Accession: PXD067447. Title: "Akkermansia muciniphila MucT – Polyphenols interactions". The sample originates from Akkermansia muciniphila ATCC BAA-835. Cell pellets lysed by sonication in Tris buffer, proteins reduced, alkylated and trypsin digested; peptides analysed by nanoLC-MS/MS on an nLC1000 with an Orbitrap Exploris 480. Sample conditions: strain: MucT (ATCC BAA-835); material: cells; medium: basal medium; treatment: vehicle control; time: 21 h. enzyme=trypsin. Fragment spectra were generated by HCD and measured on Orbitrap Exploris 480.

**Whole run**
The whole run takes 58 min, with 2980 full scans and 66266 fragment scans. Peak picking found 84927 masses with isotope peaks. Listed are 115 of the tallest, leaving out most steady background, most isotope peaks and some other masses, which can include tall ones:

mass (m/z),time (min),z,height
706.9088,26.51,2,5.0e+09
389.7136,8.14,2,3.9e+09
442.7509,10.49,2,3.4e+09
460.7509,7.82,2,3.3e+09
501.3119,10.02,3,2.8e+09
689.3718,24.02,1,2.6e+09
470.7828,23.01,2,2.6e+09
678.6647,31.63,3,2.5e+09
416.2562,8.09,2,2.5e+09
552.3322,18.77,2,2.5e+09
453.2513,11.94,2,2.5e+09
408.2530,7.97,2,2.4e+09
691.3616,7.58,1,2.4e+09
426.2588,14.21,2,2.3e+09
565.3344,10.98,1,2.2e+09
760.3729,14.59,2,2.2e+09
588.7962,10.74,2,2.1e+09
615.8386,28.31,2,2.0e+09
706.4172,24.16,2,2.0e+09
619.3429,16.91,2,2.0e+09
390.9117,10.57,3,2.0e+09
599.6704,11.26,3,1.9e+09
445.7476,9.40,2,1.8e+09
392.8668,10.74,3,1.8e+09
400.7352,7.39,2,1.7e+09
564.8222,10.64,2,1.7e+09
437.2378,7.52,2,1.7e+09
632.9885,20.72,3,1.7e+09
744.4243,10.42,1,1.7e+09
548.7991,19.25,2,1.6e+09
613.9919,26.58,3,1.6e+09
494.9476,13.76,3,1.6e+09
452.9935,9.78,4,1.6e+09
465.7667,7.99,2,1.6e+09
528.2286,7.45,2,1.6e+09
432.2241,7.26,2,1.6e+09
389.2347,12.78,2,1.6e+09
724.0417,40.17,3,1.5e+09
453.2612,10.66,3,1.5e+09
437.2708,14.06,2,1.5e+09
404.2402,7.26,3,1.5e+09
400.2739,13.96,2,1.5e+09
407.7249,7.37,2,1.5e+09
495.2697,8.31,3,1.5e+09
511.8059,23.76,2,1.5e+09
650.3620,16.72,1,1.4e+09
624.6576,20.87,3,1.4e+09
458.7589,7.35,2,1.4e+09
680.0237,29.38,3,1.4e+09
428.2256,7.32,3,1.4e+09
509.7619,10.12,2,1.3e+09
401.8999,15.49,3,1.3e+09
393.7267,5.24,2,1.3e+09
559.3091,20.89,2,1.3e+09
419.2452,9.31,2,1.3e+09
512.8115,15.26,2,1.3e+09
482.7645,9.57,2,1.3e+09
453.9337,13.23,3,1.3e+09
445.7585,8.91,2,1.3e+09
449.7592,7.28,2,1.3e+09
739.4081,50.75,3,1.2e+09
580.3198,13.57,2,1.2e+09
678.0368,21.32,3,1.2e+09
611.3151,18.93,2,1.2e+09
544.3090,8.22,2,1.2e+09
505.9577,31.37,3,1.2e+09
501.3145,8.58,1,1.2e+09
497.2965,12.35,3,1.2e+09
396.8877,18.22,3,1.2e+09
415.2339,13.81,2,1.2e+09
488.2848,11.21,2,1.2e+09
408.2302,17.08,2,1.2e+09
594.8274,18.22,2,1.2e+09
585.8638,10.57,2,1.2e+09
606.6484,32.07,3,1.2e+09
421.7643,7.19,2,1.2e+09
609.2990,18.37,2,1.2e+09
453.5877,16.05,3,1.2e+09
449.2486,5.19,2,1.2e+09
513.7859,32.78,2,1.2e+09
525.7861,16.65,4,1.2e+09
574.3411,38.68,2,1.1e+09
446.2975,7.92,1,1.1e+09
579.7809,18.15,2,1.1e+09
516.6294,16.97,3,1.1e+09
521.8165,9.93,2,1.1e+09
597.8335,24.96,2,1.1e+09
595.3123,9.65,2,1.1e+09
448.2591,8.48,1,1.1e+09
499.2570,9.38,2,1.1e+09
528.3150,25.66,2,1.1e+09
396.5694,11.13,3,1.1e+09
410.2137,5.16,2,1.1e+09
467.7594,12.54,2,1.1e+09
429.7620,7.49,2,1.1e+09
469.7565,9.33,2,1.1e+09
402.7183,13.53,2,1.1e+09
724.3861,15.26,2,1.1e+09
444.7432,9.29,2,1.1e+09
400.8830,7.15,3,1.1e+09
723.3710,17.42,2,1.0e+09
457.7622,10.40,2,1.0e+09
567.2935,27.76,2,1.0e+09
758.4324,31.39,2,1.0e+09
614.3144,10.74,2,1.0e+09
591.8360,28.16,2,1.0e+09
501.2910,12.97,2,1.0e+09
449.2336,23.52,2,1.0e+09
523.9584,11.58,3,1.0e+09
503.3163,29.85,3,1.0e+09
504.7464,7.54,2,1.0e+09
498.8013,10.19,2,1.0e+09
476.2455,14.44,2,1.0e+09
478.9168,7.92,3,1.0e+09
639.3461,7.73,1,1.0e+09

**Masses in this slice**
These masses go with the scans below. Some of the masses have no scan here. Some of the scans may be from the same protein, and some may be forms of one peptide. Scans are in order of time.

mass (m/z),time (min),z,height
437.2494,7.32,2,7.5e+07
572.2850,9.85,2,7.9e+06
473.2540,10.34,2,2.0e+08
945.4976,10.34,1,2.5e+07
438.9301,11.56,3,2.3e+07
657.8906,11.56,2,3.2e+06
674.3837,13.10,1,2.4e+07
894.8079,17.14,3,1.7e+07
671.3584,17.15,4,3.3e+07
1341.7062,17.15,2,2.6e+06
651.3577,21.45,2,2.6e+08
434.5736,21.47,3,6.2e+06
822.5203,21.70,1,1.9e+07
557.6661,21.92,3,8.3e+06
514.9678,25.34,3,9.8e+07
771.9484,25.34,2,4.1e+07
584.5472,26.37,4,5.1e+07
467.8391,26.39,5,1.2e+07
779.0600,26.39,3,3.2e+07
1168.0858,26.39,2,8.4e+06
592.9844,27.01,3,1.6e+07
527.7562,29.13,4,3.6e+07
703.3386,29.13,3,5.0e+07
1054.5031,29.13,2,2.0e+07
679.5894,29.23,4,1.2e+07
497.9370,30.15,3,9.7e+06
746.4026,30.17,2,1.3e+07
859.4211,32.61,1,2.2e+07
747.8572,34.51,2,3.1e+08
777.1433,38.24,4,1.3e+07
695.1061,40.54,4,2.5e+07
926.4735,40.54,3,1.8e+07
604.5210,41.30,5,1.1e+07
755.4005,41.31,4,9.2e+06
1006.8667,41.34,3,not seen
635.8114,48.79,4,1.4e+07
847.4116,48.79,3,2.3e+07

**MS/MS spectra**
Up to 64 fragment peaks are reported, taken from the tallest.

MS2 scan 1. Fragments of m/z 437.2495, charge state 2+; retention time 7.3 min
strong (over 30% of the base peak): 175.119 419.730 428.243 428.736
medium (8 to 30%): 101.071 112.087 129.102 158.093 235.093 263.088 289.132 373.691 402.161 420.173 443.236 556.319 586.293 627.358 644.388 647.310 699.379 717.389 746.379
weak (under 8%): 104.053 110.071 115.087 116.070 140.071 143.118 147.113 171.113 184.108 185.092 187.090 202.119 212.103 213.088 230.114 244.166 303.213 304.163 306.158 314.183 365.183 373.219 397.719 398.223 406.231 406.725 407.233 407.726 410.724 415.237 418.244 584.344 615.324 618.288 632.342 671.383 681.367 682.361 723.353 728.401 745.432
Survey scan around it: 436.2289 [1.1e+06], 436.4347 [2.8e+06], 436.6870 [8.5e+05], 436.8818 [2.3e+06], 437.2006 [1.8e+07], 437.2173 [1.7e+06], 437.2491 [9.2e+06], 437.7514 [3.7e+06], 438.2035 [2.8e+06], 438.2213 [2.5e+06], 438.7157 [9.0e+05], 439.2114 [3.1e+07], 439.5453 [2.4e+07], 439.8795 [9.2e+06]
Suggested sequence: QTAIRER [95%]
From: Uncharacterized protein (Amuc_1473, B2UL22)
Fragment ions:
101.071 a1
112.087 imm R-NH3
158.093 y1-NH3
175.119 y1
202.119 a2
212.103 b2-H2O
213.088 b2-NH3
230.114 b2
304.163 y2
314.183 y5-NH3²⁺
373.219 y6²⁺
428.243 prec-H2O²⁺
428.736 prec-NH3²⁺
443.236 y3-NH3
556.319 y4-NH3
627.358 y5-NH3
644.388 y5
671.383 a6
681.367 b6-H2O
682.361 b6-NH3
699.379 b6
728.401 y6-NH3
745.432 y6

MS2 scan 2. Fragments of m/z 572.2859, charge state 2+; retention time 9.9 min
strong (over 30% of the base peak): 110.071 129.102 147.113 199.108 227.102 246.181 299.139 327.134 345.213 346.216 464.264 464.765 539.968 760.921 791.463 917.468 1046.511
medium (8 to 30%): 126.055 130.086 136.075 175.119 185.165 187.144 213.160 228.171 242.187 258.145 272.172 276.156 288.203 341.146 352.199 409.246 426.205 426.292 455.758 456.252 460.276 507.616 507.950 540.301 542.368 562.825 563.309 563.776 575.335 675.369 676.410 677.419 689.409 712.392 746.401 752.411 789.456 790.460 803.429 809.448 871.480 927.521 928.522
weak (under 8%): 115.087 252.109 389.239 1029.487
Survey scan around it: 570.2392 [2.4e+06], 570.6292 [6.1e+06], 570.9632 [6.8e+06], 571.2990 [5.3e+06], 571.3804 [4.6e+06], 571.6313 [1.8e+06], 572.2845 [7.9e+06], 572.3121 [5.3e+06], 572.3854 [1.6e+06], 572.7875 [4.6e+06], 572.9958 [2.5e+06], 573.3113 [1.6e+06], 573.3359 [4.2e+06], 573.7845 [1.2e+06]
Suggested sequence: PENGAGSAALEK [99%]
From: Uncharacterized protein (Amuc_1473, B2UL22)
Fragment ions:
129.102 y1-H2O
130.086 y1-NH3
147.113 y1
199.108 a2
227.102 b2
258.145 y2-H2O
276.156 y2
341.146 b3
389.239 y3
460.276 y4
563.776 prec-NH3²⁺
675.369 y7
746.401 y8
803.429 y9
917.468 y10
1029.487 y11-NH3
1046.511 y11

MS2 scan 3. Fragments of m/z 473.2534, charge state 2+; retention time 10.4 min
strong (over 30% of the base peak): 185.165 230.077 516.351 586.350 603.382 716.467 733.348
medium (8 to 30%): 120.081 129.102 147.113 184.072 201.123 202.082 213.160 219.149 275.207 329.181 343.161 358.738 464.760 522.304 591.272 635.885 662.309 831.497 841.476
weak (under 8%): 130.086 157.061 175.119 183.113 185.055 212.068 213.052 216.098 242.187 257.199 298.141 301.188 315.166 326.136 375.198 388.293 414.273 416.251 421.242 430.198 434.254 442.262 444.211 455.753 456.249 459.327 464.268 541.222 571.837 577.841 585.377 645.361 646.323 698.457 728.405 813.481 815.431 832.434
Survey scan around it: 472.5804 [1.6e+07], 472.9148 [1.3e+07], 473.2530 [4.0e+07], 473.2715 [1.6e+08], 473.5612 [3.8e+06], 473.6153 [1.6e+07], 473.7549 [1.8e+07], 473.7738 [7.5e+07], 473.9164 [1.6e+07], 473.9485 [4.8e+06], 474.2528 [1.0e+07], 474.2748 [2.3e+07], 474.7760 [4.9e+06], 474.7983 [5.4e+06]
Suggested sequence: LVAATDAER [99%]
From: Uncharacterized protein (Amuc_1473, B2UL22)
Fragment ions:
175.119 y1
185.165 a2
213.160 b2
375.198 y3
591.272 y5
662.309 y6
733.348 y7
Probable second peptide in the scan: NDLSGAIKK/2 at m/z 473.27, with y1 147.113, b2 230.077, y2 275.207, b3 343.161, y3 388.293, y4 459.327, y5 516.351, y6 603.382, y7 716.467, y8 831.497

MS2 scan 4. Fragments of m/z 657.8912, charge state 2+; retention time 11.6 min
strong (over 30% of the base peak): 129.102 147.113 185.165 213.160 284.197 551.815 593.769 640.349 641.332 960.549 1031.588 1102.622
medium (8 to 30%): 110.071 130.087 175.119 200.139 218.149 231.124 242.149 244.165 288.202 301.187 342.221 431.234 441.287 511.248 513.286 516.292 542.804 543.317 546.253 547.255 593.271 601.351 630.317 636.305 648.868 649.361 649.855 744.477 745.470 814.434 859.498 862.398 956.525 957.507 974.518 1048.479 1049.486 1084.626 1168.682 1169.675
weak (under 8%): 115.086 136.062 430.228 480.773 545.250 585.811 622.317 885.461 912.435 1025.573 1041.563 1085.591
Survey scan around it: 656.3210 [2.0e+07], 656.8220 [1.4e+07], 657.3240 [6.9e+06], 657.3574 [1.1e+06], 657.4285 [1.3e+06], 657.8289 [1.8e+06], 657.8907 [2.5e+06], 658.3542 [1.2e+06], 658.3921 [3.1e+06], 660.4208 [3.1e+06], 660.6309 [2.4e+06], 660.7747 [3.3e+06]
Relative to scan 3, this peptide measures about 369.28 Da heavier. The peaks in common include that scan's b2. Shifted by that mass: scan 3's y3 to 744.477 (y6 here), y5 to 960.549 (y8 here), y6 to 1031.588 (y9 here), y7 to 1102.622 (y10 here).
Suggested sequence: LVAATDAERLKK [99%]
From: Uncharacterized protein (Amuc_1473, B2UL22)
Fragment ions:
129.102 y1-H2O
130.087 y1-NH3
147.113 y1
185.165 a2
213.160 b2
242.149 int. VAA
284.197 b3
480.773 y8²⁺
516.292 y9²⁺
542.804 y10-H2O²⁺
551.815 y10²⁺
601.351 y11²⁺
744.477 y6
859.498 y7
960.549 y8
1031.588 y9
1085.591 y10-NH3
1102.622 y10
1168.682 b11

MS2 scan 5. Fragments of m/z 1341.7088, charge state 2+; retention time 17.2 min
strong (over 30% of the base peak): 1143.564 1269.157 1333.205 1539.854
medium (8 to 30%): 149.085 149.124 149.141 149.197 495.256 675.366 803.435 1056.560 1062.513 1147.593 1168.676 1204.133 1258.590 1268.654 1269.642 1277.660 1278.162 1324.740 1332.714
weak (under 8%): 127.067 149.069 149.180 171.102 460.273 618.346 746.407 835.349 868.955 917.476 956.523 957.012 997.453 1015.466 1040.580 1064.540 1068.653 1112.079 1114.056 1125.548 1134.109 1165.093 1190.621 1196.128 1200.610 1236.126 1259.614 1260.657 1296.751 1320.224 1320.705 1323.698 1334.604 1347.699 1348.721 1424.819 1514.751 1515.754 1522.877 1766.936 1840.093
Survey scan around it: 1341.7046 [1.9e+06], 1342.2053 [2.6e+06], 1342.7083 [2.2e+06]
Compared with scan 2, this peptide measures about 1538.85 Da heavier. The peaks in common include scan 2's y4, y7, y8, y9 and y10.
Suggested sequence: LVAATDAERLKKQDPENGAGSAALEK [99%]
From: Uncharacterized protein (Amuc_1473, B2UL22)
Fragment ions:
460.273 y4
618.346 y6
675.366 y7
746.407 y8
803.435 y9
917.476 y10
956.523 y18²⁺
1040.580 b10
1056.560 y20²⁺
1112.079 b22²⁺
1114.056 y21²⁺
1125.548 y12-H2O
1143.564 y12
1147.593 b23²⁺
1168.676 b11
1204.133 b24²⁺
1258.590 y13
1268.654 b25²⁺
1269.157 b25²⁺ 13C
1296.751 b12
1332.714 prec-H2O²⁺
1333.205 prec-NH3²⁺
1424.819 b13
1514.751 y15
1515.754 y15 13C
1539.854 b14

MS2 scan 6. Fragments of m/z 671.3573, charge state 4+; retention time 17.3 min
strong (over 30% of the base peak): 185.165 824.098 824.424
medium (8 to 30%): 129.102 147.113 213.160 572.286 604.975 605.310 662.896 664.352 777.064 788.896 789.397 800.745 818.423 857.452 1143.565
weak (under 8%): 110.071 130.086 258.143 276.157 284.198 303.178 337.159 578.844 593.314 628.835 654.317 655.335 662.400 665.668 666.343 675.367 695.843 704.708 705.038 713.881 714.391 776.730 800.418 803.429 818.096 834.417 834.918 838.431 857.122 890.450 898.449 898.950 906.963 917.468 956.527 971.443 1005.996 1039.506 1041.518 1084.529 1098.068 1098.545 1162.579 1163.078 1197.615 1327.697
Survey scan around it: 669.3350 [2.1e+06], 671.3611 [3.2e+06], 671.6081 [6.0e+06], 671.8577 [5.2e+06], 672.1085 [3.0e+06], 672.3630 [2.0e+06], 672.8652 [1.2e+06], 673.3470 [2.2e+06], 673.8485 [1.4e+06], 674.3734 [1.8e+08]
Same neutral mass as scan 5, in a different charge state and at about the same time. Shared peaks include that scan's y7, y9, y10, y12 and y18²⁺.
Suggested sequence: LVAATDAERLKKQDPENGAGSAALEK [90%]
From: Uncharacterized protein (Amuc_1473, B2UL22)
Fragment ions:
129.102 y1-H2O
130.086 y1-NH3
147.113 y1
185.165 a2
213.160 b2
258.143 y2-H2O
276.157 y2
284.198 b3
572.286 y12²⁺
675.367 y7
704.708 y20³⁺
705.038 y20³⁺ 13C
776.730 y22³⁺
777.064 y22³⁺ 13C
800.418 y23³⁺
803.429 y9
824.098 y24³⁺
857.122 y25³⁺
857.452 y25³⁺ 13C
917.468 y10
956.527 y18²⁺
1143.565 y12

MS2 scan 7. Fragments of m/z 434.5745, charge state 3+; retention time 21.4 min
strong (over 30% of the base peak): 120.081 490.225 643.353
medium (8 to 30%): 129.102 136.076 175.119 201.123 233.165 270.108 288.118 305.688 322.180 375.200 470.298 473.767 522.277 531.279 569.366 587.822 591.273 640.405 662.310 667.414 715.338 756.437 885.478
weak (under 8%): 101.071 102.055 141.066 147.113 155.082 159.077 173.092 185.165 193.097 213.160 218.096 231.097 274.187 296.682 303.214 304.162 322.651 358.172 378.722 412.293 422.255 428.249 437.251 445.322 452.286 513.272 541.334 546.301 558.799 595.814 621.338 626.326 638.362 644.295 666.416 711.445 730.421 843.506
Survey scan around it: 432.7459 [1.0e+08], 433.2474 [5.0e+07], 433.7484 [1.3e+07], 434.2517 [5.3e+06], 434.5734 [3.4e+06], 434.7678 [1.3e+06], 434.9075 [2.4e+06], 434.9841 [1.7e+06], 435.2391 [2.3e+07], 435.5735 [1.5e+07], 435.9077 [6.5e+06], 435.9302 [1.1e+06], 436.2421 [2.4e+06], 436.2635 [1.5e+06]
Relative to scan 3, the neutral mass is about 356.21 Da heavier. Recurring here: scan 3's y1, y3, y5 and y6. Shifted by that mass: that scan's b2 to 569.366 (b5 here).
Suggested sequence: DLKLVAATDAER [99%]
From: Uncharacterized protein (Amuc_1473, B2UL22)
Fragment ions:
102.055 imm E
175.119 y1
201.123 a2
270.108 int. ATD-H2O
288.118 int. ATD
304.162 y2
322.651 y6-H2O²⁺
358.172 y3-NH3
375.200 y3
412.293 int. KLVA
452.286 b4-H2O
470.298 b4
490.225 y4
569.366 b5
591.273 y5
640.405 b6
644.295 y6-H2O
662.310 y6
711.445 b7
715.338 y7-H2O
Probable second peptide in the scan: LFGTEIPNEKR/3 at m/z 435.24, with y2 303.214, y4 546.301, y5 643.353, y6 756.437, y7 885.478

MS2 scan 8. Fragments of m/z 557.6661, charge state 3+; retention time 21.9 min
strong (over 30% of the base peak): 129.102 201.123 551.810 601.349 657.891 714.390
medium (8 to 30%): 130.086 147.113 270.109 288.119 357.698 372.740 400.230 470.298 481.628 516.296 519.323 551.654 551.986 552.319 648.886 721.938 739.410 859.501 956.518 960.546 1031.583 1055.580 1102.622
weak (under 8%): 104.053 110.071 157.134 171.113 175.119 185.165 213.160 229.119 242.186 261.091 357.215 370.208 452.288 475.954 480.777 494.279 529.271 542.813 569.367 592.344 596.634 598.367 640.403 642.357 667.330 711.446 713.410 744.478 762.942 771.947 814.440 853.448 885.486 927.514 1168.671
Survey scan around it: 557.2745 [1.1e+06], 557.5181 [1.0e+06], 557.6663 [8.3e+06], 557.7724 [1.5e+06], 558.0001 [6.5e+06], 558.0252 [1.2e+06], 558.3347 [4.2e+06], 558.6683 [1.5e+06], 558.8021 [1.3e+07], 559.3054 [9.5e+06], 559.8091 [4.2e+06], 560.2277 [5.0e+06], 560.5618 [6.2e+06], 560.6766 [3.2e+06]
Against scan 4, the neutral mass is about 356.21 Da heavier. Shared peaks include scan 4's y7, y8, y8²⁺, y9, y9²⁺, y10, y10²⁺ and y11²⁺. Shifted by that mass: that scan's b2 to 569.367 (b5 here), b3 to 640.403 (b6 here).
Suggested sequence: DLKLVAATDAERLKK [99%]
From: Uncharacterized protein (Amuc_1473, B2UL22)
Fragment ions:
129.102 y1-H2O
130.086 y1-NH3
147.113 y1
171.113 int. VA
185.165 int. LV-CO
201.123 a2
213.160 int. LV
229.119 b2
242.186 int. LK
270.109 int. ATD-H2O
288.119 int. ATD
357.215 b3
372.740 y6²⁺
452.288 b4-H2O
470.298 b4
480.777 y8²⁺
481.628 y13³⁺
516.296 y9²⁺
519.323 y14³⁺
542.813 y10-H2O²⁺
551.810 y10²⁺
551.986 prec-NH3³⁺
552.319 prec-NH3³⁺ 13C
569.367 b5
592.344 y11-H2O²⁺
601.349 y11²⁺
640.403 b6
642.357 b12²⁺
648.886 y12-H2O²⁺
657.891 y12²⁺
711.446 b7
721.938 y13²⁺
744.478 y6
762.942 b14²⁺
859.501 y7
927.514 b9
960.546 y8
1031.583 y9
1102.622 y10

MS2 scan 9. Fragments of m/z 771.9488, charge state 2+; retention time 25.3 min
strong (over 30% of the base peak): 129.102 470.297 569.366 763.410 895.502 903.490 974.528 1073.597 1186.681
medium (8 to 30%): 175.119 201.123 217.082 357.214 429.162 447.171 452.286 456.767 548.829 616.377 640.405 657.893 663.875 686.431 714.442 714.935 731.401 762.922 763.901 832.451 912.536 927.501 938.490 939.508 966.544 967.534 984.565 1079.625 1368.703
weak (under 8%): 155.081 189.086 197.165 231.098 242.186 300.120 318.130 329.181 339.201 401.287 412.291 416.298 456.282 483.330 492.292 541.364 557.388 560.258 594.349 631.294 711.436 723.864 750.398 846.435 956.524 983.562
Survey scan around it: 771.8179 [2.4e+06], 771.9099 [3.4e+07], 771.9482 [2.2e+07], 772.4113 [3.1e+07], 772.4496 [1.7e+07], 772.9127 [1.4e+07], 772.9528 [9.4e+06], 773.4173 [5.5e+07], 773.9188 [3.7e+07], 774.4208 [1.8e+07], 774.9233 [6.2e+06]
Relative to scan 8, the neutral mass is about 128.09 Da lighter. Recurring here: scan 8's b3, b4, b5, b6 and b7. Shifted by that mass: that scan's y6 to 616.377 (y5 here), y7 to 731.401 (y6 here), y8 to 832.451 (y7 here), y9 to 903.490 (y8 here), y10 to 974.528 (y9 here).
Suggested sequence: DLKLVAATDAERLK [99%]
From: Uncharacterized protein (Amuc_1473, B2UL22)
Fragment ions:
129.102 y1-H2O
201.123 a2
242.186 y2-H2O
339.201 b3-H2O
357.214 b3
412.291 int. KLVA
416.298 y3
452.286 b4-H2O
470.297 b4
569.366 b5
616.377 y5
640.405 b6
657.893 y12²⁺
711.436 b7
714.442 y13²⁺
731.401 y6
832.451 y7
903.490 y8
956.524 y9-H2O
974.528 y9
1073.597 y10
1186.681 y11
Probable second peptide in the scan: SETELAPEERLLR/2 at m/z 771.91, with y1 175.119, b2 217.082, b3 318.130, y3 401.287, b4 447.171, y4 557.388, b5 560.258, b6 631.294, y5 686.431, y8 983.562, b12 1368.703

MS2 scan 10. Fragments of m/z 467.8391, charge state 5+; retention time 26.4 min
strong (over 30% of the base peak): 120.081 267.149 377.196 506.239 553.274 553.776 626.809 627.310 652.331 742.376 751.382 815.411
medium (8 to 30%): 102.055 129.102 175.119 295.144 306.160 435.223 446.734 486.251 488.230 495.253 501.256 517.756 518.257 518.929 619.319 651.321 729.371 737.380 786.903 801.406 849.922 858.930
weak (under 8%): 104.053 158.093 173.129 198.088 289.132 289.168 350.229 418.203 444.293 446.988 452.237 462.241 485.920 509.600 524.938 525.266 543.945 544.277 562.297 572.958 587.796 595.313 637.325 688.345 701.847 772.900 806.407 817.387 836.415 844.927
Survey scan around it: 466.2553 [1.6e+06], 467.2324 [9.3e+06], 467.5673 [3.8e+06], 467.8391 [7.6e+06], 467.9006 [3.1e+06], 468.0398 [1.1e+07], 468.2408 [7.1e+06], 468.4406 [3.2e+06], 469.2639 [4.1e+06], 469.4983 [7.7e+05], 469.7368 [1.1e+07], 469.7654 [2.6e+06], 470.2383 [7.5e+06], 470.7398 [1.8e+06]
Suggested sequence: VKERGDRWFEPTAGSLEAMR [90%]
From: Uncharacterized protein (Amuc_1473, B2UL22)
Fragment ions:
102.055 imm E
104.053 imm M
120.081 imm F
158.093 y1-NH3
175.119 y1
289.132 y2-NH3
306.160 y2
377.196 y3
435.223 b10³⁺
488.230 y4-H2O
501.256 b12³⁺
506.239 y4
524.938 b13³⁺
543.945 b14³⁺
544.277 b14³⁺ 13C
572.958 b15³⁺
619.319 y5
652.331 b10²⁺
688.345 y6-H2O
742.376 b12-H2O²⁺
751.382 b12²⁺
786.903 b13²⁺
806.407 b14-H2O²⁺
815.411 b14²⁺
817.387 y8-NH3
849.922 b15-H2O²⁺
858.930 b15²⁺

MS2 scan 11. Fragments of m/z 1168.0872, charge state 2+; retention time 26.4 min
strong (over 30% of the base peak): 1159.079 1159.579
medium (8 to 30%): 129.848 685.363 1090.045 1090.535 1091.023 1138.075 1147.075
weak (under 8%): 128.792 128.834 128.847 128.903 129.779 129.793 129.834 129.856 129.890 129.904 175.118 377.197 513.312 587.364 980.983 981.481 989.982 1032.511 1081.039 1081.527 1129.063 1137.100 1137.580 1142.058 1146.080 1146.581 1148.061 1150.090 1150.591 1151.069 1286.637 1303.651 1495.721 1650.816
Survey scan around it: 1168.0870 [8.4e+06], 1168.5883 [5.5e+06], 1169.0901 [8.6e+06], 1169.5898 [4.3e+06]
Suggested sequence: VKERGDRWFEPTAGSLEAMR [90%]
From: Uncharacterized protein (Amuc_1473, B2UL22)
Fragment ions:
175.118 y1
377.197 y3
513.312 b4
685.363 b6
980.983 y17-H2O²⁺
981.481 y17-NH3²⁺
989.982 y17²⁺
1032.511 y10
1081.039 b19²⁺
1159.079 prec-H2O²⁺
1159.579 prec-NH3²⁺
1286.637 b10-NH3
1303.651 b10
1650.816 y14

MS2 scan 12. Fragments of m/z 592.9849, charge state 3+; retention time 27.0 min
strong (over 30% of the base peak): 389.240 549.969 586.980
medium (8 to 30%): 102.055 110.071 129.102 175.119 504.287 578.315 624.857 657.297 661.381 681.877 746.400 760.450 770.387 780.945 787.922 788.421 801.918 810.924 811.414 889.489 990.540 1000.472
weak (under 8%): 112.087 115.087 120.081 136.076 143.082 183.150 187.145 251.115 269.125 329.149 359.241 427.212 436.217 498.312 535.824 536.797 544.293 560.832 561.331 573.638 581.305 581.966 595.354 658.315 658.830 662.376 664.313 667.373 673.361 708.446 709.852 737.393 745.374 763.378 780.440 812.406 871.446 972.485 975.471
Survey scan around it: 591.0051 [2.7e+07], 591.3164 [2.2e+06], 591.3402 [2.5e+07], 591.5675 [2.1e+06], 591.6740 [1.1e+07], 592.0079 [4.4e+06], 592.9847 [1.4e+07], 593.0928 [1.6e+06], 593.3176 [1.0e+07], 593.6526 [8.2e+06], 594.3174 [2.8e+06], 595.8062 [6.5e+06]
Suggested sequence: ERENQLTEVYRALR [99%]
From: Uncharacterized protein (Amuc_1473, B2UL22)
Fragment ions:
102.055 a1
112.087 imm R-NH3
136.076 imm Y
175.119 y1
269.125 b2-NH3
329.149 b5²⁺
359.241 y3
389.240 y6²⁺
427.212 b7-H2O²⁺
436.217 b7²⁺
498.312 y4-NH3
504.287 y8²⁺
549.969 y13³⁺
560.832 y9²⁺
561.331 y9²⁺ 13C
586.980 prec-H2O³⁺
624.857 y10²⁺
657.297 b5
661.381 y5-NH3
673.361 y11-NH3²⁺
681.877 y11²⁺
709.852 b11²⁺
737.393 y12-H2O²⁺
745.374 b12²⁺
746.400 y12²⁺
760.450 y6-NH3
770.387 b6
801.918 b13²⁺
889.489 y7-NH3
990.540 y8-NH3
1000.472 b8

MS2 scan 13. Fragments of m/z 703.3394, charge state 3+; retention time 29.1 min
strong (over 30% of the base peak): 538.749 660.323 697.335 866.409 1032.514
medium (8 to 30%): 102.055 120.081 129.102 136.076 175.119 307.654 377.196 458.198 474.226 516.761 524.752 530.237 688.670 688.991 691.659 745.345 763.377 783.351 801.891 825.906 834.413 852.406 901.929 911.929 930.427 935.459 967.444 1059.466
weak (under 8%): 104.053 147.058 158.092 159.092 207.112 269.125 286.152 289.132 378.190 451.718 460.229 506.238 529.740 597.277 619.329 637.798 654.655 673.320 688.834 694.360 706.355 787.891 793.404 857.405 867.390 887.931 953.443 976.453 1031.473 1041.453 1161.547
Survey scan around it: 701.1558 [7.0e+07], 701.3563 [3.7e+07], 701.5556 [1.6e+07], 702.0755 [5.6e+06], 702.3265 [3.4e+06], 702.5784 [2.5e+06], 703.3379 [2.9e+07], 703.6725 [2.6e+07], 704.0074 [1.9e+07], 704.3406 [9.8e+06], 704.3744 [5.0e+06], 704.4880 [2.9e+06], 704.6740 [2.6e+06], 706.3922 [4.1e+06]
Against scan 10, this peptide measures about 227.16 Da lighter. Shared peaks include scan 10's y1, y3, y4 and y5. Shifted by that mass, divided by the ion's charge: that scan's b10²⁺ to 538.749 (b8²⁺ here), b12²⁺ to 637.798 (b10²⁺ here), b13²⁺ to 673.320 (b11²⁺ here), b15²⁺ to 745.345 (b13²⁺ here).
Suggested sequence: ERGDRWFEPTAGSLEAMR [99%]
From: Uncharacterized protein (Amuc_1473, B2UL22)
Fragment ions:
102.055 a1
104.053 imm M
120.081 imm F
158.092 y1-NH3
159.092 imm W
175.119 y1
269.125 b2-NH3
286.152 b2
289.132 y2-NH3
307.654 b5²⁺
377.196 y3
458.198 b4
474.226 b7²⁺
506.238 y4
516.761 y10²⁺
529.740 b8-H2O²⁺
530.237 b8-NH3²⁺
538.749 b8²⁺
597.277 b5-NH3
619.329 y5
637.798 b10²⁺
660.323 y17³⁺
673.320 b11²⁺
697.335 prec-H2O³⁺
706.355 y6
745.345 b13²⁺
763.377 y7
783.351 b6-NH3
801.891 b14²⁺
825.906 y14²⁺
834.413 y8
857.405 b15-H2O²⁺
866.409 b15²⁺
901.929 b16²⁺
911.929 y16²⁺
930.427 b7-NH3
935.459 y9
967.444 b17²⁺
1032.514 y10
1059.466 b8-NH3
1161.547 y11

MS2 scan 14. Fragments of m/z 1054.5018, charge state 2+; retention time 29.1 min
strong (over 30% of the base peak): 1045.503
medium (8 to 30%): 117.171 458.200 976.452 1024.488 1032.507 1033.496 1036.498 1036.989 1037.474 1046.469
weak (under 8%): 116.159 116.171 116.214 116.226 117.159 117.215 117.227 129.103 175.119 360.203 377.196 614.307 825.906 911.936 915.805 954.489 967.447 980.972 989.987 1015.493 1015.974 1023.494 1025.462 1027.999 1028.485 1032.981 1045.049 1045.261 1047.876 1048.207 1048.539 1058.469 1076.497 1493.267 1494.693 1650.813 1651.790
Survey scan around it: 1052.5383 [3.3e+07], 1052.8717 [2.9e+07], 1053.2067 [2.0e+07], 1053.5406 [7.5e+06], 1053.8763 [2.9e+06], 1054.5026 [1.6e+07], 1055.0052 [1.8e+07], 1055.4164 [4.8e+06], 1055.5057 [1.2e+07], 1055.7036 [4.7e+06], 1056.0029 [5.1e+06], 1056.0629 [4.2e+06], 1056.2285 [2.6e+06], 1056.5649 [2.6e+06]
The same neutral mass as scan 13, at another charge and at about the same time. Recurring here: scan 13's b4, b17²⁺, y1, y3, y10, y14²⁺ and y16²⁺.
Suggested sequence: ERGDRWFEPTAGSLEAMR [90%]
From: Uncharacterized protein (Amuc_1473, B2UL22)
Fragment ions:
175.119 y1
377.196 y3
458.200 b4
614.307 b5
825.906 y14²⁺
911.936 y16²⁺
967.447 b17²⁺
980.972 y17-H2O²⁺
989.987 y17²⁺
1015.493 y10-NH3
1032.507 y10
1045.503 prec-H2O²⁺
1058.469 b8-H2O
1076.497 b8
1494.693 y13
1650.813 y14

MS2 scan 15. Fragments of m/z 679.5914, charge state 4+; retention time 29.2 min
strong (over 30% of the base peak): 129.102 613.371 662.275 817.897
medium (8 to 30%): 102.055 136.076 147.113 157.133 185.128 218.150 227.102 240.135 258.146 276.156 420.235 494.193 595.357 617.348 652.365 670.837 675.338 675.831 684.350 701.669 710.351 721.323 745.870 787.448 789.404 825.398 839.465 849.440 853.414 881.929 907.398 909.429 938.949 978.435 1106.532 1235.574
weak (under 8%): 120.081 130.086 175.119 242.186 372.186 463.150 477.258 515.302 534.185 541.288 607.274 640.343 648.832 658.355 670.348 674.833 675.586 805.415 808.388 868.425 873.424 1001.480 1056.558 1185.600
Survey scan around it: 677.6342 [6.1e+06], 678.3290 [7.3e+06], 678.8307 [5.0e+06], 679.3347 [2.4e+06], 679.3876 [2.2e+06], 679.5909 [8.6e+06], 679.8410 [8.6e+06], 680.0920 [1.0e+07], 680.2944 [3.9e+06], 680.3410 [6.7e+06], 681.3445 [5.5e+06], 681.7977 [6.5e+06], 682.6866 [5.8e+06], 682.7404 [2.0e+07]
Suggested sequence: LKKQDPENGAGSAALEKAWNLCDEK [99%]
From: Uncharacterized protein (Amuc_1473, B2UL22)
Fragment ions:
102.055 imm E
129.102 y1-H2O
130.086 y1-NH3
147.113 y1
157.133 int. AL-CO
185.128 int. AL
227.102 int. PE
242.186 b2
258.146 y2-H2O
276.156 y2
372.186 int. KQD
420.235 b7²⁺
477.258 b8²⁺
494.193 y4
541.288 b10²⁺
595.357 b5-H2O
607.274 y5
613.371 b5
648.832 b13²⁺
674.833 y11²⁺
675.338 prec-NH3⁴⁺
675.586 prec-NH3⁴⁺ 13C
675.831 b14-NH3²⁺
684.350 b14²⁺
701.669 y20³⁺
710.351 y12²⁺
721.323 y6
745.870 y13²⁺
805.415 b16²⁺
817.897 y15²⁺
825.398 y23³⁺
839.465 b7
853.414 y16²⁺
873.424 y17-NH3²⁺
881.929 y17²⁺
907.398 y7
938.949 y18²⁺
978.435 y8
1106.532 y9
1235.574 y10

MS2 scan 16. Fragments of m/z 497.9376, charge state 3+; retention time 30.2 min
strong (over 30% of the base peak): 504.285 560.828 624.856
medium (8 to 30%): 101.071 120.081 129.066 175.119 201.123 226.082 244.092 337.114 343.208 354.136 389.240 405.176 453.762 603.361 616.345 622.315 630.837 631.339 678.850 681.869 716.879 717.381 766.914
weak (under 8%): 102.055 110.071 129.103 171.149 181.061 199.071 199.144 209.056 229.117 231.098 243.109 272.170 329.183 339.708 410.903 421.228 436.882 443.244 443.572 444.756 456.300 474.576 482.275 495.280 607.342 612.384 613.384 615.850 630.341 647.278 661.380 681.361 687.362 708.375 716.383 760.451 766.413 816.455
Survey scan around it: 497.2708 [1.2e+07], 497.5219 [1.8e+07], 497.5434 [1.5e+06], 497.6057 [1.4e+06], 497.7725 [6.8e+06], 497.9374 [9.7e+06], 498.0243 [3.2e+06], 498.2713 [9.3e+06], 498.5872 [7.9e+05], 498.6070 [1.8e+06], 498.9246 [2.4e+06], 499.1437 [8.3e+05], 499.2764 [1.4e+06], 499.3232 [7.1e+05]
Compared with scan 12, this peptide measures about 285.14 Da lighter. Recurring here: that scan's y1, y6²⁺, y8²⁺, y9²⁺ and y10²⁺.
Suggested sequence: ENQLTEVYRALR [99%]
From: Uncharacterized protein (Amuc_1473, B2UL22)
Fragment ions:
101.071 imm Q
102.055 a1
175.119 y1
201.123 int. EV-CO
226.082 b2-H2O
229.117 int. EV
231.098 int. TE
243.109 int. NQ
244.092 b2
339.708 y5²⁺
389.240 y6²⁺
444.756 y7-H2O²⁺
453.762 y7²⁺
495.280 y8-H2O²⁺
504.285 y8²⁺
560.828 y9²⁺
615.850 y10-H2O²⁺
616.345 y10-NH3²⁺
624.856 y10²⁺
661.380 y5-NH3
760.451 y6-NH3

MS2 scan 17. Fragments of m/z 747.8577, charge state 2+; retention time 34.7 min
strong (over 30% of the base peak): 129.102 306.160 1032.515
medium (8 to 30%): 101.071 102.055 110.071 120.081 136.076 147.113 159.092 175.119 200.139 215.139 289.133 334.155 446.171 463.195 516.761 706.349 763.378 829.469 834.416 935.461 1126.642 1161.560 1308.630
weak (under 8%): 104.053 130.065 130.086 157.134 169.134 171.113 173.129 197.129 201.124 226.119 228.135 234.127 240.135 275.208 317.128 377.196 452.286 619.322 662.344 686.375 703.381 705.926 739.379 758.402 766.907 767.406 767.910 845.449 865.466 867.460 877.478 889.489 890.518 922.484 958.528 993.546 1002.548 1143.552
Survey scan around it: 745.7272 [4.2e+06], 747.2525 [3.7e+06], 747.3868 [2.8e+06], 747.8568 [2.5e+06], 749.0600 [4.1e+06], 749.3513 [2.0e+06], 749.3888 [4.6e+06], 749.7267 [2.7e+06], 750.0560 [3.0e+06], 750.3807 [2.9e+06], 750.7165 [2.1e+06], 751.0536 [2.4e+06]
Compared with scan 14, the neutral mass is about 613.29 Da lighter. Recurring here: scan 14's y1, y3 and y10.
Suggested sequence: WFEPTAGSLEAMR [99%]
From: Uncharacterized protein (Amuc_1473, B2UL22)
Fragment ions:
102.055 imm E
104.053 imm M
120.081 imm F
159.092 imm W
173.129 int. SL-CO
175.119 y1
201.124 int. SL
289.133 y2-NH3
306.160 y2
334.155 b2
377.196 y3
463.195 b3
516.761 y10²⁺
619.322 y5
706.349 y6
763.378 y7
834.416 y8
935.461 y9
1032.515 y10
1143.552 y11-H2O
1161.560 y11
1308.630 y12

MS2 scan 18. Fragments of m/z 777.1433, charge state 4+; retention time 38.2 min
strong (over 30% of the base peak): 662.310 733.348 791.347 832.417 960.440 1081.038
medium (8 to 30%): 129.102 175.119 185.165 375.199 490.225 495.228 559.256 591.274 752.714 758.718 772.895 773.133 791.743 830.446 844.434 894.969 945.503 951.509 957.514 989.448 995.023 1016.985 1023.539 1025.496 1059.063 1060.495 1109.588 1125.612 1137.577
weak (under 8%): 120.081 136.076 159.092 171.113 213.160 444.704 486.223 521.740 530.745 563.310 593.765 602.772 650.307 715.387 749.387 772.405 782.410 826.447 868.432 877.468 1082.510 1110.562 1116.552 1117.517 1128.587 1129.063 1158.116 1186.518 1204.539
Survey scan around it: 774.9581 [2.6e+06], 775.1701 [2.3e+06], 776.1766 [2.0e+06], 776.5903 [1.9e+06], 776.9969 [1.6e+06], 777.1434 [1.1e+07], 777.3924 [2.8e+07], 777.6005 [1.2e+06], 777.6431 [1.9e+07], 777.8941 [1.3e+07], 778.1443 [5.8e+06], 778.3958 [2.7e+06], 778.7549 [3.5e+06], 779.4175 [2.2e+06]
Against scan 7, the neutral mass is about 1803.84 Da heavier. Shared peaks include scan 7's y1, y3, y4 and y5.
Suggested sequence: GDRWFEPTAGSLEAMRDLKLVAATDAER [99%]
From: Uncharacterized protein (Amuc_1473, B2UL22)
Fragment ions:
120.081 imm F
159.092 imm W
171.113 int. VA
175.119 y1
185.165 int. LV-CO
213.160 int. LV
375.199 y3
444.704 b7²⁺
486.223 b8-H2O²⁺
490.225 y4
495.228 b8²⁺
521.740 b9-H2O²⁺
530.745 b9²⁺
559.256 b10²⁺
591.274 y5
593.765 b11-H2O²⁺
602.772 b11²⁺
650.307 b12-H2O²⁺
662.310 b5
733.348 y7
758.718 b20³⁺
772.405 y22³⁺
772.895 prec-NH3⁴⁺
791.347 b6
791.743 b21³⁺
830.446 y15²⁺
832.417 y8
894.969 y16²⁺
945.503 y9
951.509 y17²⁺
960.440 b17²⁺
989.448 b8
995.023 y18²⁺
1016.985 b18²⁺
1023.539 y19²⁺
1059.063 y20²⁺
1060.495 b9
1081.038 b19²⁺
1109.588 y21²⁺
1117.517 b10
1129.063 b20-NH3²⁺
1137.577 b20²⁺
1158.116 y22²⁺
1186.518 b11-H2O
1204.539 b11

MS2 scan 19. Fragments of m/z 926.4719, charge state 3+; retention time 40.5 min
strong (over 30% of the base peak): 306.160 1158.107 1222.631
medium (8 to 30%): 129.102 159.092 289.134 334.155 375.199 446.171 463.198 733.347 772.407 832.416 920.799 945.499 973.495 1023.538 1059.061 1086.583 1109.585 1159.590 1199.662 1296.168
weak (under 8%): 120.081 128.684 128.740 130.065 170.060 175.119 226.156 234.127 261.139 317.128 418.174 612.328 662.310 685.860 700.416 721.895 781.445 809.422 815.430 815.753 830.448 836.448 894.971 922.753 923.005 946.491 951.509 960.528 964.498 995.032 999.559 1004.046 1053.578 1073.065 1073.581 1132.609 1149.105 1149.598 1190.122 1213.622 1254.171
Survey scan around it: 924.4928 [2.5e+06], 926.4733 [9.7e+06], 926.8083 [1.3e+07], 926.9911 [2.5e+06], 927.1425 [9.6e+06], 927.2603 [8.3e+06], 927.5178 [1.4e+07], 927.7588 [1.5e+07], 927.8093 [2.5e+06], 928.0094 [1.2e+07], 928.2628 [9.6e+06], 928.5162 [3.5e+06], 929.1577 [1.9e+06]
Compared with scan 18, this peptide measures about 328.15 Da lighter. Recurring here: that scan's y16²⁺, y17²⁺, y18²⁺, y19²⁺, y20²⁺, y21²⁺, y22²⁺ and y22³⁺. Shifted by that mass, divided by the ion's charge: scan 18's b5 to 334.155 (b2 here), b6 to 463.198 (b3 here), b20²⁺ to 973.495 (b17²⁺ here).
Suggested sequence: WFEPTAGSLEAMRDLKLVAATDAER [99%]
From: Uncharacterized protein (Amuc_1473, B2UL22)
Fragment ions:
120.081 imm F
159.092 imm W
175.119 y1
306.160 a2
334.155 b2
375.199 y3
463.198 b3
662.310 y6
733.347 y7
772.407 y22³⁺
830.448 y15²⁺
832.416 y8
894.971 y16²⁺
920.799 prec-NH3³⁺
945.499 y9
951.509 y17²⁺
964.498 b17-H2O²⁺
973.495 b17²⁺
995.032 y18²⁺
1023.538 y19²⁺
1059.061 y20²⁺
1109.585 y21²⁺
1149.105 y22-H2O²⁺
1149.598 y22-NH3²⁺
1158.107 y22²⁺
1213.622 y23-H2O²⁺
1222.631 y23²⁺
1296.168 y24²⁺

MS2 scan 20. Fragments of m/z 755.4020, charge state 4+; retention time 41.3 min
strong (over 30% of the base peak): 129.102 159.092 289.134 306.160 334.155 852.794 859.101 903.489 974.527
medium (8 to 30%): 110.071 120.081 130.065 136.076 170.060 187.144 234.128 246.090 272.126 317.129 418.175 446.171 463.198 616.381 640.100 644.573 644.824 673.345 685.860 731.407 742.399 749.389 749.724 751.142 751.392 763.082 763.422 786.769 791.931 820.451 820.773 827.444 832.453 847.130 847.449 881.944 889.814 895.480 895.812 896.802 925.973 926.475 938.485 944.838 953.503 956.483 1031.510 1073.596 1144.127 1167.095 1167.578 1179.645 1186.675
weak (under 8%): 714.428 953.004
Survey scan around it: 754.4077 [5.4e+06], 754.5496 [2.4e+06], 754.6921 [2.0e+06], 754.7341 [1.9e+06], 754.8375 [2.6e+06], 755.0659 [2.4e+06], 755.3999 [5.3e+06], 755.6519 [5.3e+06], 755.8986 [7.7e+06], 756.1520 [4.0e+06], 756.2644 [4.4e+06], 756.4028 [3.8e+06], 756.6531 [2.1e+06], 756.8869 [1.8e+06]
Against scan 19, this peptide measures about 241.19 Da heavier. Shared peaks include scan 19's b2 and b3. Moved by the same mass: scan 19's y3 to 616.381 (y5 here), y6 to 903.489 (y8 here), y7 to 974.527 (y9 here), y8 to 1073.596 (y10 here), y9 to 1186.675 (y11 here).
Suggested sequence: WFEPTAGSLEAMRDLKLVAATDAERLK [99%]
From: Uncharacterized protein (Amuc_1473, B2UL22)
Fragment ions:
120.081 imm F
129.102 y1-H2O
159.092 imm W
306.160 a2
334.155 b2
463.198 b3
616.381 y5
714.428 y13²⁺
731.407 y6
751.142 prec-NH3⁴⁺
751.392 prec-NH3⁴⁺ 13C
763.082 y21³⁺
763.422 y21³⁺ 13C
786.769 y22³⁺
820.451 y23³⁺
832.453 y7
852.794 y24³⁺
895.812 y25³⁺
903.489 y8
944.838 y26³⁺
974.527 y9
1073.596 y10
1144.127 y21²⁺
1179.645 y22²⁺
1186.675 y11

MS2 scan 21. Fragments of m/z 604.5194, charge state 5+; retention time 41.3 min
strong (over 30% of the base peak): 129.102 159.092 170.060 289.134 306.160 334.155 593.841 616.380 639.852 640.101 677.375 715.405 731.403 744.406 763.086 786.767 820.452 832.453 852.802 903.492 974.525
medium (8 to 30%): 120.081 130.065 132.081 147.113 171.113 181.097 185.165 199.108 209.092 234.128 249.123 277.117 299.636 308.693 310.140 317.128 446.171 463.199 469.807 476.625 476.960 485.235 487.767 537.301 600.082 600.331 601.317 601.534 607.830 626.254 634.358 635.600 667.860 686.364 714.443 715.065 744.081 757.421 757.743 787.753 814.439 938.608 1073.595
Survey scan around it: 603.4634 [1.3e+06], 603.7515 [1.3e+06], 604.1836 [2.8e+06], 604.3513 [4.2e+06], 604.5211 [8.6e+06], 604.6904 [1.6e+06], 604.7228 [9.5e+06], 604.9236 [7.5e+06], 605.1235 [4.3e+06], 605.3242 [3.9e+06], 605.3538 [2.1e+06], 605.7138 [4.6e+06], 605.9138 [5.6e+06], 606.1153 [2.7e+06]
Same neutral mass as scan 20, at another charge and at about the same time. Shared peaks include that scan's y7, y8, y9, y10, y21³⁺, y22³⁺, y23³⁺ and y24³⁺.
Suggested sequence: WFEPTAGSLEAMRDLKLVAATDAERLK [99%]
From: Uncharacterized protein (Amuc_1473, B2UL22)
Fragment ions:
120.081 imm F
129.102 y1-H2O
147.113 y1
159.092 imm W
171.113 int. VA
181.097 int. PT-H2O
199.108 int. PT
249.123 int. FE-CO
277.117 int. FE
306.160 a2
308.693 y5²⁺
334.155 b2
463.199 b3
476.625 y13³⁺
476.960 y13³⁺ 13C
487.767 y9²⁺
537.301 y10²⁺
593.841 y11²⁺
616.380 y5
634.358 y17³⁺
677.375 y18³⁺
715.065 y19³⁺
715.405 y19³⁺ 13C
731.403 y6
744.081 y20³⁺
763.086 y21³⁺
786.767 y22³⁺
814.439 y7-H2O
820.452 y23³⁺
832.453 y7
852.802 y24³⁺
903.492 y8
974.525 y9
1073.595 y10

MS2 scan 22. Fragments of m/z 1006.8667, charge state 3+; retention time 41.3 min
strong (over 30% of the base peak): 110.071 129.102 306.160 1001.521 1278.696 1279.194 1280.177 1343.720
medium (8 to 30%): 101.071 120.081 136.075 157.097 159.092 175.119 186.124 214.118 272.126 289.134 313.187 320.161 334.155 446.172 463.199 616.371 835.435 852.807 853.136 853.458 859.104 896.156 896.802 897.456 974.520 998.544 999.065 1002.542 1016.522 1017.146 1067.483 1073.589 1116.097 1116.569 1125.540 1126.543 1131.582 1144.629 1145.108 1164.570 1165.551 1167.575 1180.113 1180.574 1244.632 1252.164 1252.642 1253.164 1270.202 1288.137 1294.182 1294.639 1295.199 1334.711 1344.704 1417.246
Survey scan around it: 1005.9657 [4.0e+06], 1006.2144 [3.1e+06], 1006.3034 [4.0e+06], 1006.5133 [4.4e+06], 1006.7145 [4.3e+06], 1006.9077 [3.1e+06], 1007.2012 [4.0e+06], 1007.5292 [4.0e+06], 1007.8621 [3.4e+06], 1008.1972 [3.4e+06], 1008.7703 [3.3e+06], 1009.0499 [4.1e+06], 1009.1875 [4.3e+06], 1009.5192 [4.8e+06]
Same neutral mass as scan 20, at another charge and at about the same time. Shared peaks include scan 20's b2, b3, y5, y9 and y10.
Suggested sequence: WFEPTAGSLEAMRDLKLVAATDAERLK [60%]
From: Uncharacterized protein (Amuc_1473, B2UL22), if the peptide is right
Fragment ions:
120.081 imm F
129.102 y1-H2O
159.092 imm W
306.160 a2
334.155 b2
463.199 b3
616.371 y5
974.520 y9
1073.589 y10
1270.202 y24-NH3²⁺
1278.696 y24²⁺
1334.711 y25-NH3²⁺

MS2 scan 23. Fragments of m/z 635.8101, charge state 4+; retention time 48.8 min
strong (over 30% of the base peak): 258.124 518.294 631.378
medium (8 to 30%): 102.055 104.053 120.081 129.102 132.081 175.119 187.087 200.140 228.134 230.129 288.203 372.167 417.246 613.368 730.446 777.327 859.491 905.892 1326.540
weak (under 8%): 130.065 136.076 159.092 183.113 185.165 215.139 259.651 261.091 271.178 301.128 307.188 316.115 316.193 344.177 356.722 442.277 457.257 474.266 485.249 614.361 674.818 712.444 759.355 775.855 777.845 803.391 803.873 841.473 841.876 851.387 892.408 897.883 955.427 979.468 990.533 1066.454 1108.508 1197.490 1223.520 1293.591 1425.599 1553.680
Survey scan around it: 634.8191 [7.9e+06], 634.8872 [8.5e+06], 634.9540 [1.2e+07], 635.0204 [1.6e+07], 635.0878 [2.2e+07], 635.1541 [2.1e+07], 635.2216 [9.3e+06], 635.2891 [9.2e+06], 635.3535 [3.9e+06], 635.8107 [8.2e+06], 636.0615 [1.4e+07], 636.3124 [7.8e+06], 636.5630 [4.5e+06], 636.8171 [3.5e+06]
Suggested sequence: AWNLCDEKKFDEAMEVLTELR [99%]
From: Uncharacterized protein (Amuc_1473, B2UL22)
Fragment ions:
102.055 imm E
104.053 imm M
120.081 imm F
159.092 imm W
175.119 y1
200.140 int. NL-CO
215.139 int. LT
228.134 int. NL
230.129 a2
258.124 b2
259.651 y4²⁺
261.091 int. ME
271.178 y2-NH3
288.203 y2
301.128 int. WN
307.188 y5-H2O²⁺
316.115 int. DEA
316.193 y5²⁺
356.722 y6-H2O²⁺
372.167 b3
417.246 y3
457.257 a4
485.249 b4
518.294 y4
613.368 y5-H2O
631.378 y5
730.446 y6
775.855 b13²⁺
841.473 y7-H2O
859.491 y7
905.892 b15²⁺
955.427 b16²⁺
990.533 y8

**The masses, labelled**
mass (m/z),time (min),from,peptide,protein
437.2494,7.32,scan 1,QTAIRER,Uncharacterized protein (B2UL22)
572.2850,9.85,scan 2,PENGAGSAALEK,Uncharacterized protein (B2UL22)
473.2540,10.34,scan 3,LVAATDAER,Uncharacterized protein (B2UL22)
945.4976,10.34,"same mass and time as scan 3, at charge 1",LVAATDAER,Uncharacterized protein (B2UL22)
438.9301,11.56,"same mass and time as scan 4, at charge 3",LVAATDAERLKK,Uncharacterized protein (B2UL22)
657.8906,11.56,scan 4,LVAATDAERLKK,Uncharacterized protein (B2UL22)
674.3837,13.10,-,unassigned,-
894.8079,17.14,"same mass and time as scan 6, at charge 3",LVAATDAERLKKQDPENGAGSAALEK,Uncharacterized protein (B2UL22)
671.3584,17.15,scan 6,LVAATDAERLKKQDPENGAGSAALEK,Uncharacterized protein (B2UL22)
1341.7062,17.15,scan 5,LVAATDAERLKKQDPENGAGSAALEK,Uncharacterized protein (B2UL22)
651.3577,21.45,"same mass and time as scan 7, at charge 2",DLKLVAATDAER,Uncharacterized protein (B2UL22)
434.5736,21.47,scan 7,DLKLVAATDAER,Uncharacterized protein (B2UL22)
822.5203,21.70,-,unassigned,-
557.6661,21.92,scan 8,DLKLVAATDAERLKK,Uncharacterized protein (B2UL22)
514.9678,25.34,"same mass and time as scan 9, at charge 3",DLKLVAATDAERLK,Uncharacterized protein (B2UL22)
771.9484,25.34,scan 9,DLKLVAATDAERLK,Uncharacterized protein (B2UL22)
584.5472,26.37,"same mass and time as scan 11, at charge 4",VKERGDRWFEPTAGSLEAMR,Uncharacterized protein (B2UL22)
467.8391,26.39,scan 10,VKERGDRWFEPTAGSLEAMR,Uncharacterized protein (B2UL22)
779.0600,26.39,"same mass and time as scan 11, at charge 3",VKERGDRWFEPTAGSLEAMR,Uncharacterized protein (B2UL22)
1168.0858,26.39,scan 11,VKERGDRWFEPTAGSLEAMR,Uncharacterized protein (B2UL22)
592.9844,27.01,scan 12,ERENQLTEVYRALR,Uncharacterized protein (B2UL22)
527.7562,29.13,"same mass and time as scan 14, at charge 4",ERGDRWFEPTAGSLEAMR,Uncharacterized protein (B2UL22)
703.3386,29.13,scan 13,ERGDRWFEPTAGSLEAMR,Uncharacterized protein (B2UL22)
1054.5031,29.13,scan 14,ERGDRWFEPTAGSLEAMR,Uncharacterized protein (B2UL22)
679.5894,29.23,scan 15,LKKQDPENGAGSAALEKAWNLCDEK,Uncharacterized protein (B2UL22)
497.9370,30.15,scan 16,ENQLTEVYRALR,Uncharacterized protein (B2UL22)
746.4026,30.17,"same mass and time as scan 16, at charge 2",ENQLTEVYRALR,Uncharacterized protein (B2UL22)
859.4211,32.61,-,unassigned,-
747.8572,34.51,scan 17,WFEPTAGSLEAMR,Uncharacterized protein (B2UL22)
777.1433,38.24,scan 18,GDRWFEPTAGSLEAMRDLKLVAATDAER,Uncharacterized protein (B2UL22)
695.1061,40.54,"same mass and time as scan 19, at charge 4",WFEPTAGSLEAMRDLKLVAATDAER,Uncharacterized protein (B2UL22)
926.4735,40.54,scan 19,WFEPTAGSLEAMRDLKLVAATDAER,Uncharacterized protein (B2UL22)
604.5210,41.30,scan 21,WFEPTAGSLEAMRDLKLVAATDAERLK,Uncharacterized protein (B2UL22)
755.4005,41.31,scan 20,WFEPTAGSLEAMRDLKLVAATDAERLK,Uncharacterized protein (B2UL22)
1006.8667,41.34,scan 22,WFEPTAGSLEAMRDLKLVAATDAERLK (uncertain),"Uncharacterized protein (B2UL22), if the peptide is right"
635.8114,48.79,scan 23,AWNLCDEKKFDEAMEVLTELR,Uncharacterized protein (B2UL22)
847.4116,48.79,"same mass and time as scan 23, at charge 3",AWNLCDEKKFDEAMEVLTELR,Uncharacterized protein (B2UL22)

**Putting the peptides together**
- Scans 1, 2, 3, 4, 5, 6, 7, 8, 9, 10, 11, 12, 13, 14, 15, 16, 17, 18, 19, 20, 21 and 23: 18 peptides of Uncharacterized protein (Amuc_1473, B2UL22). These scans cover residues 259-277 and 280-349 of its 408 residues. Scan 22 may belong here too.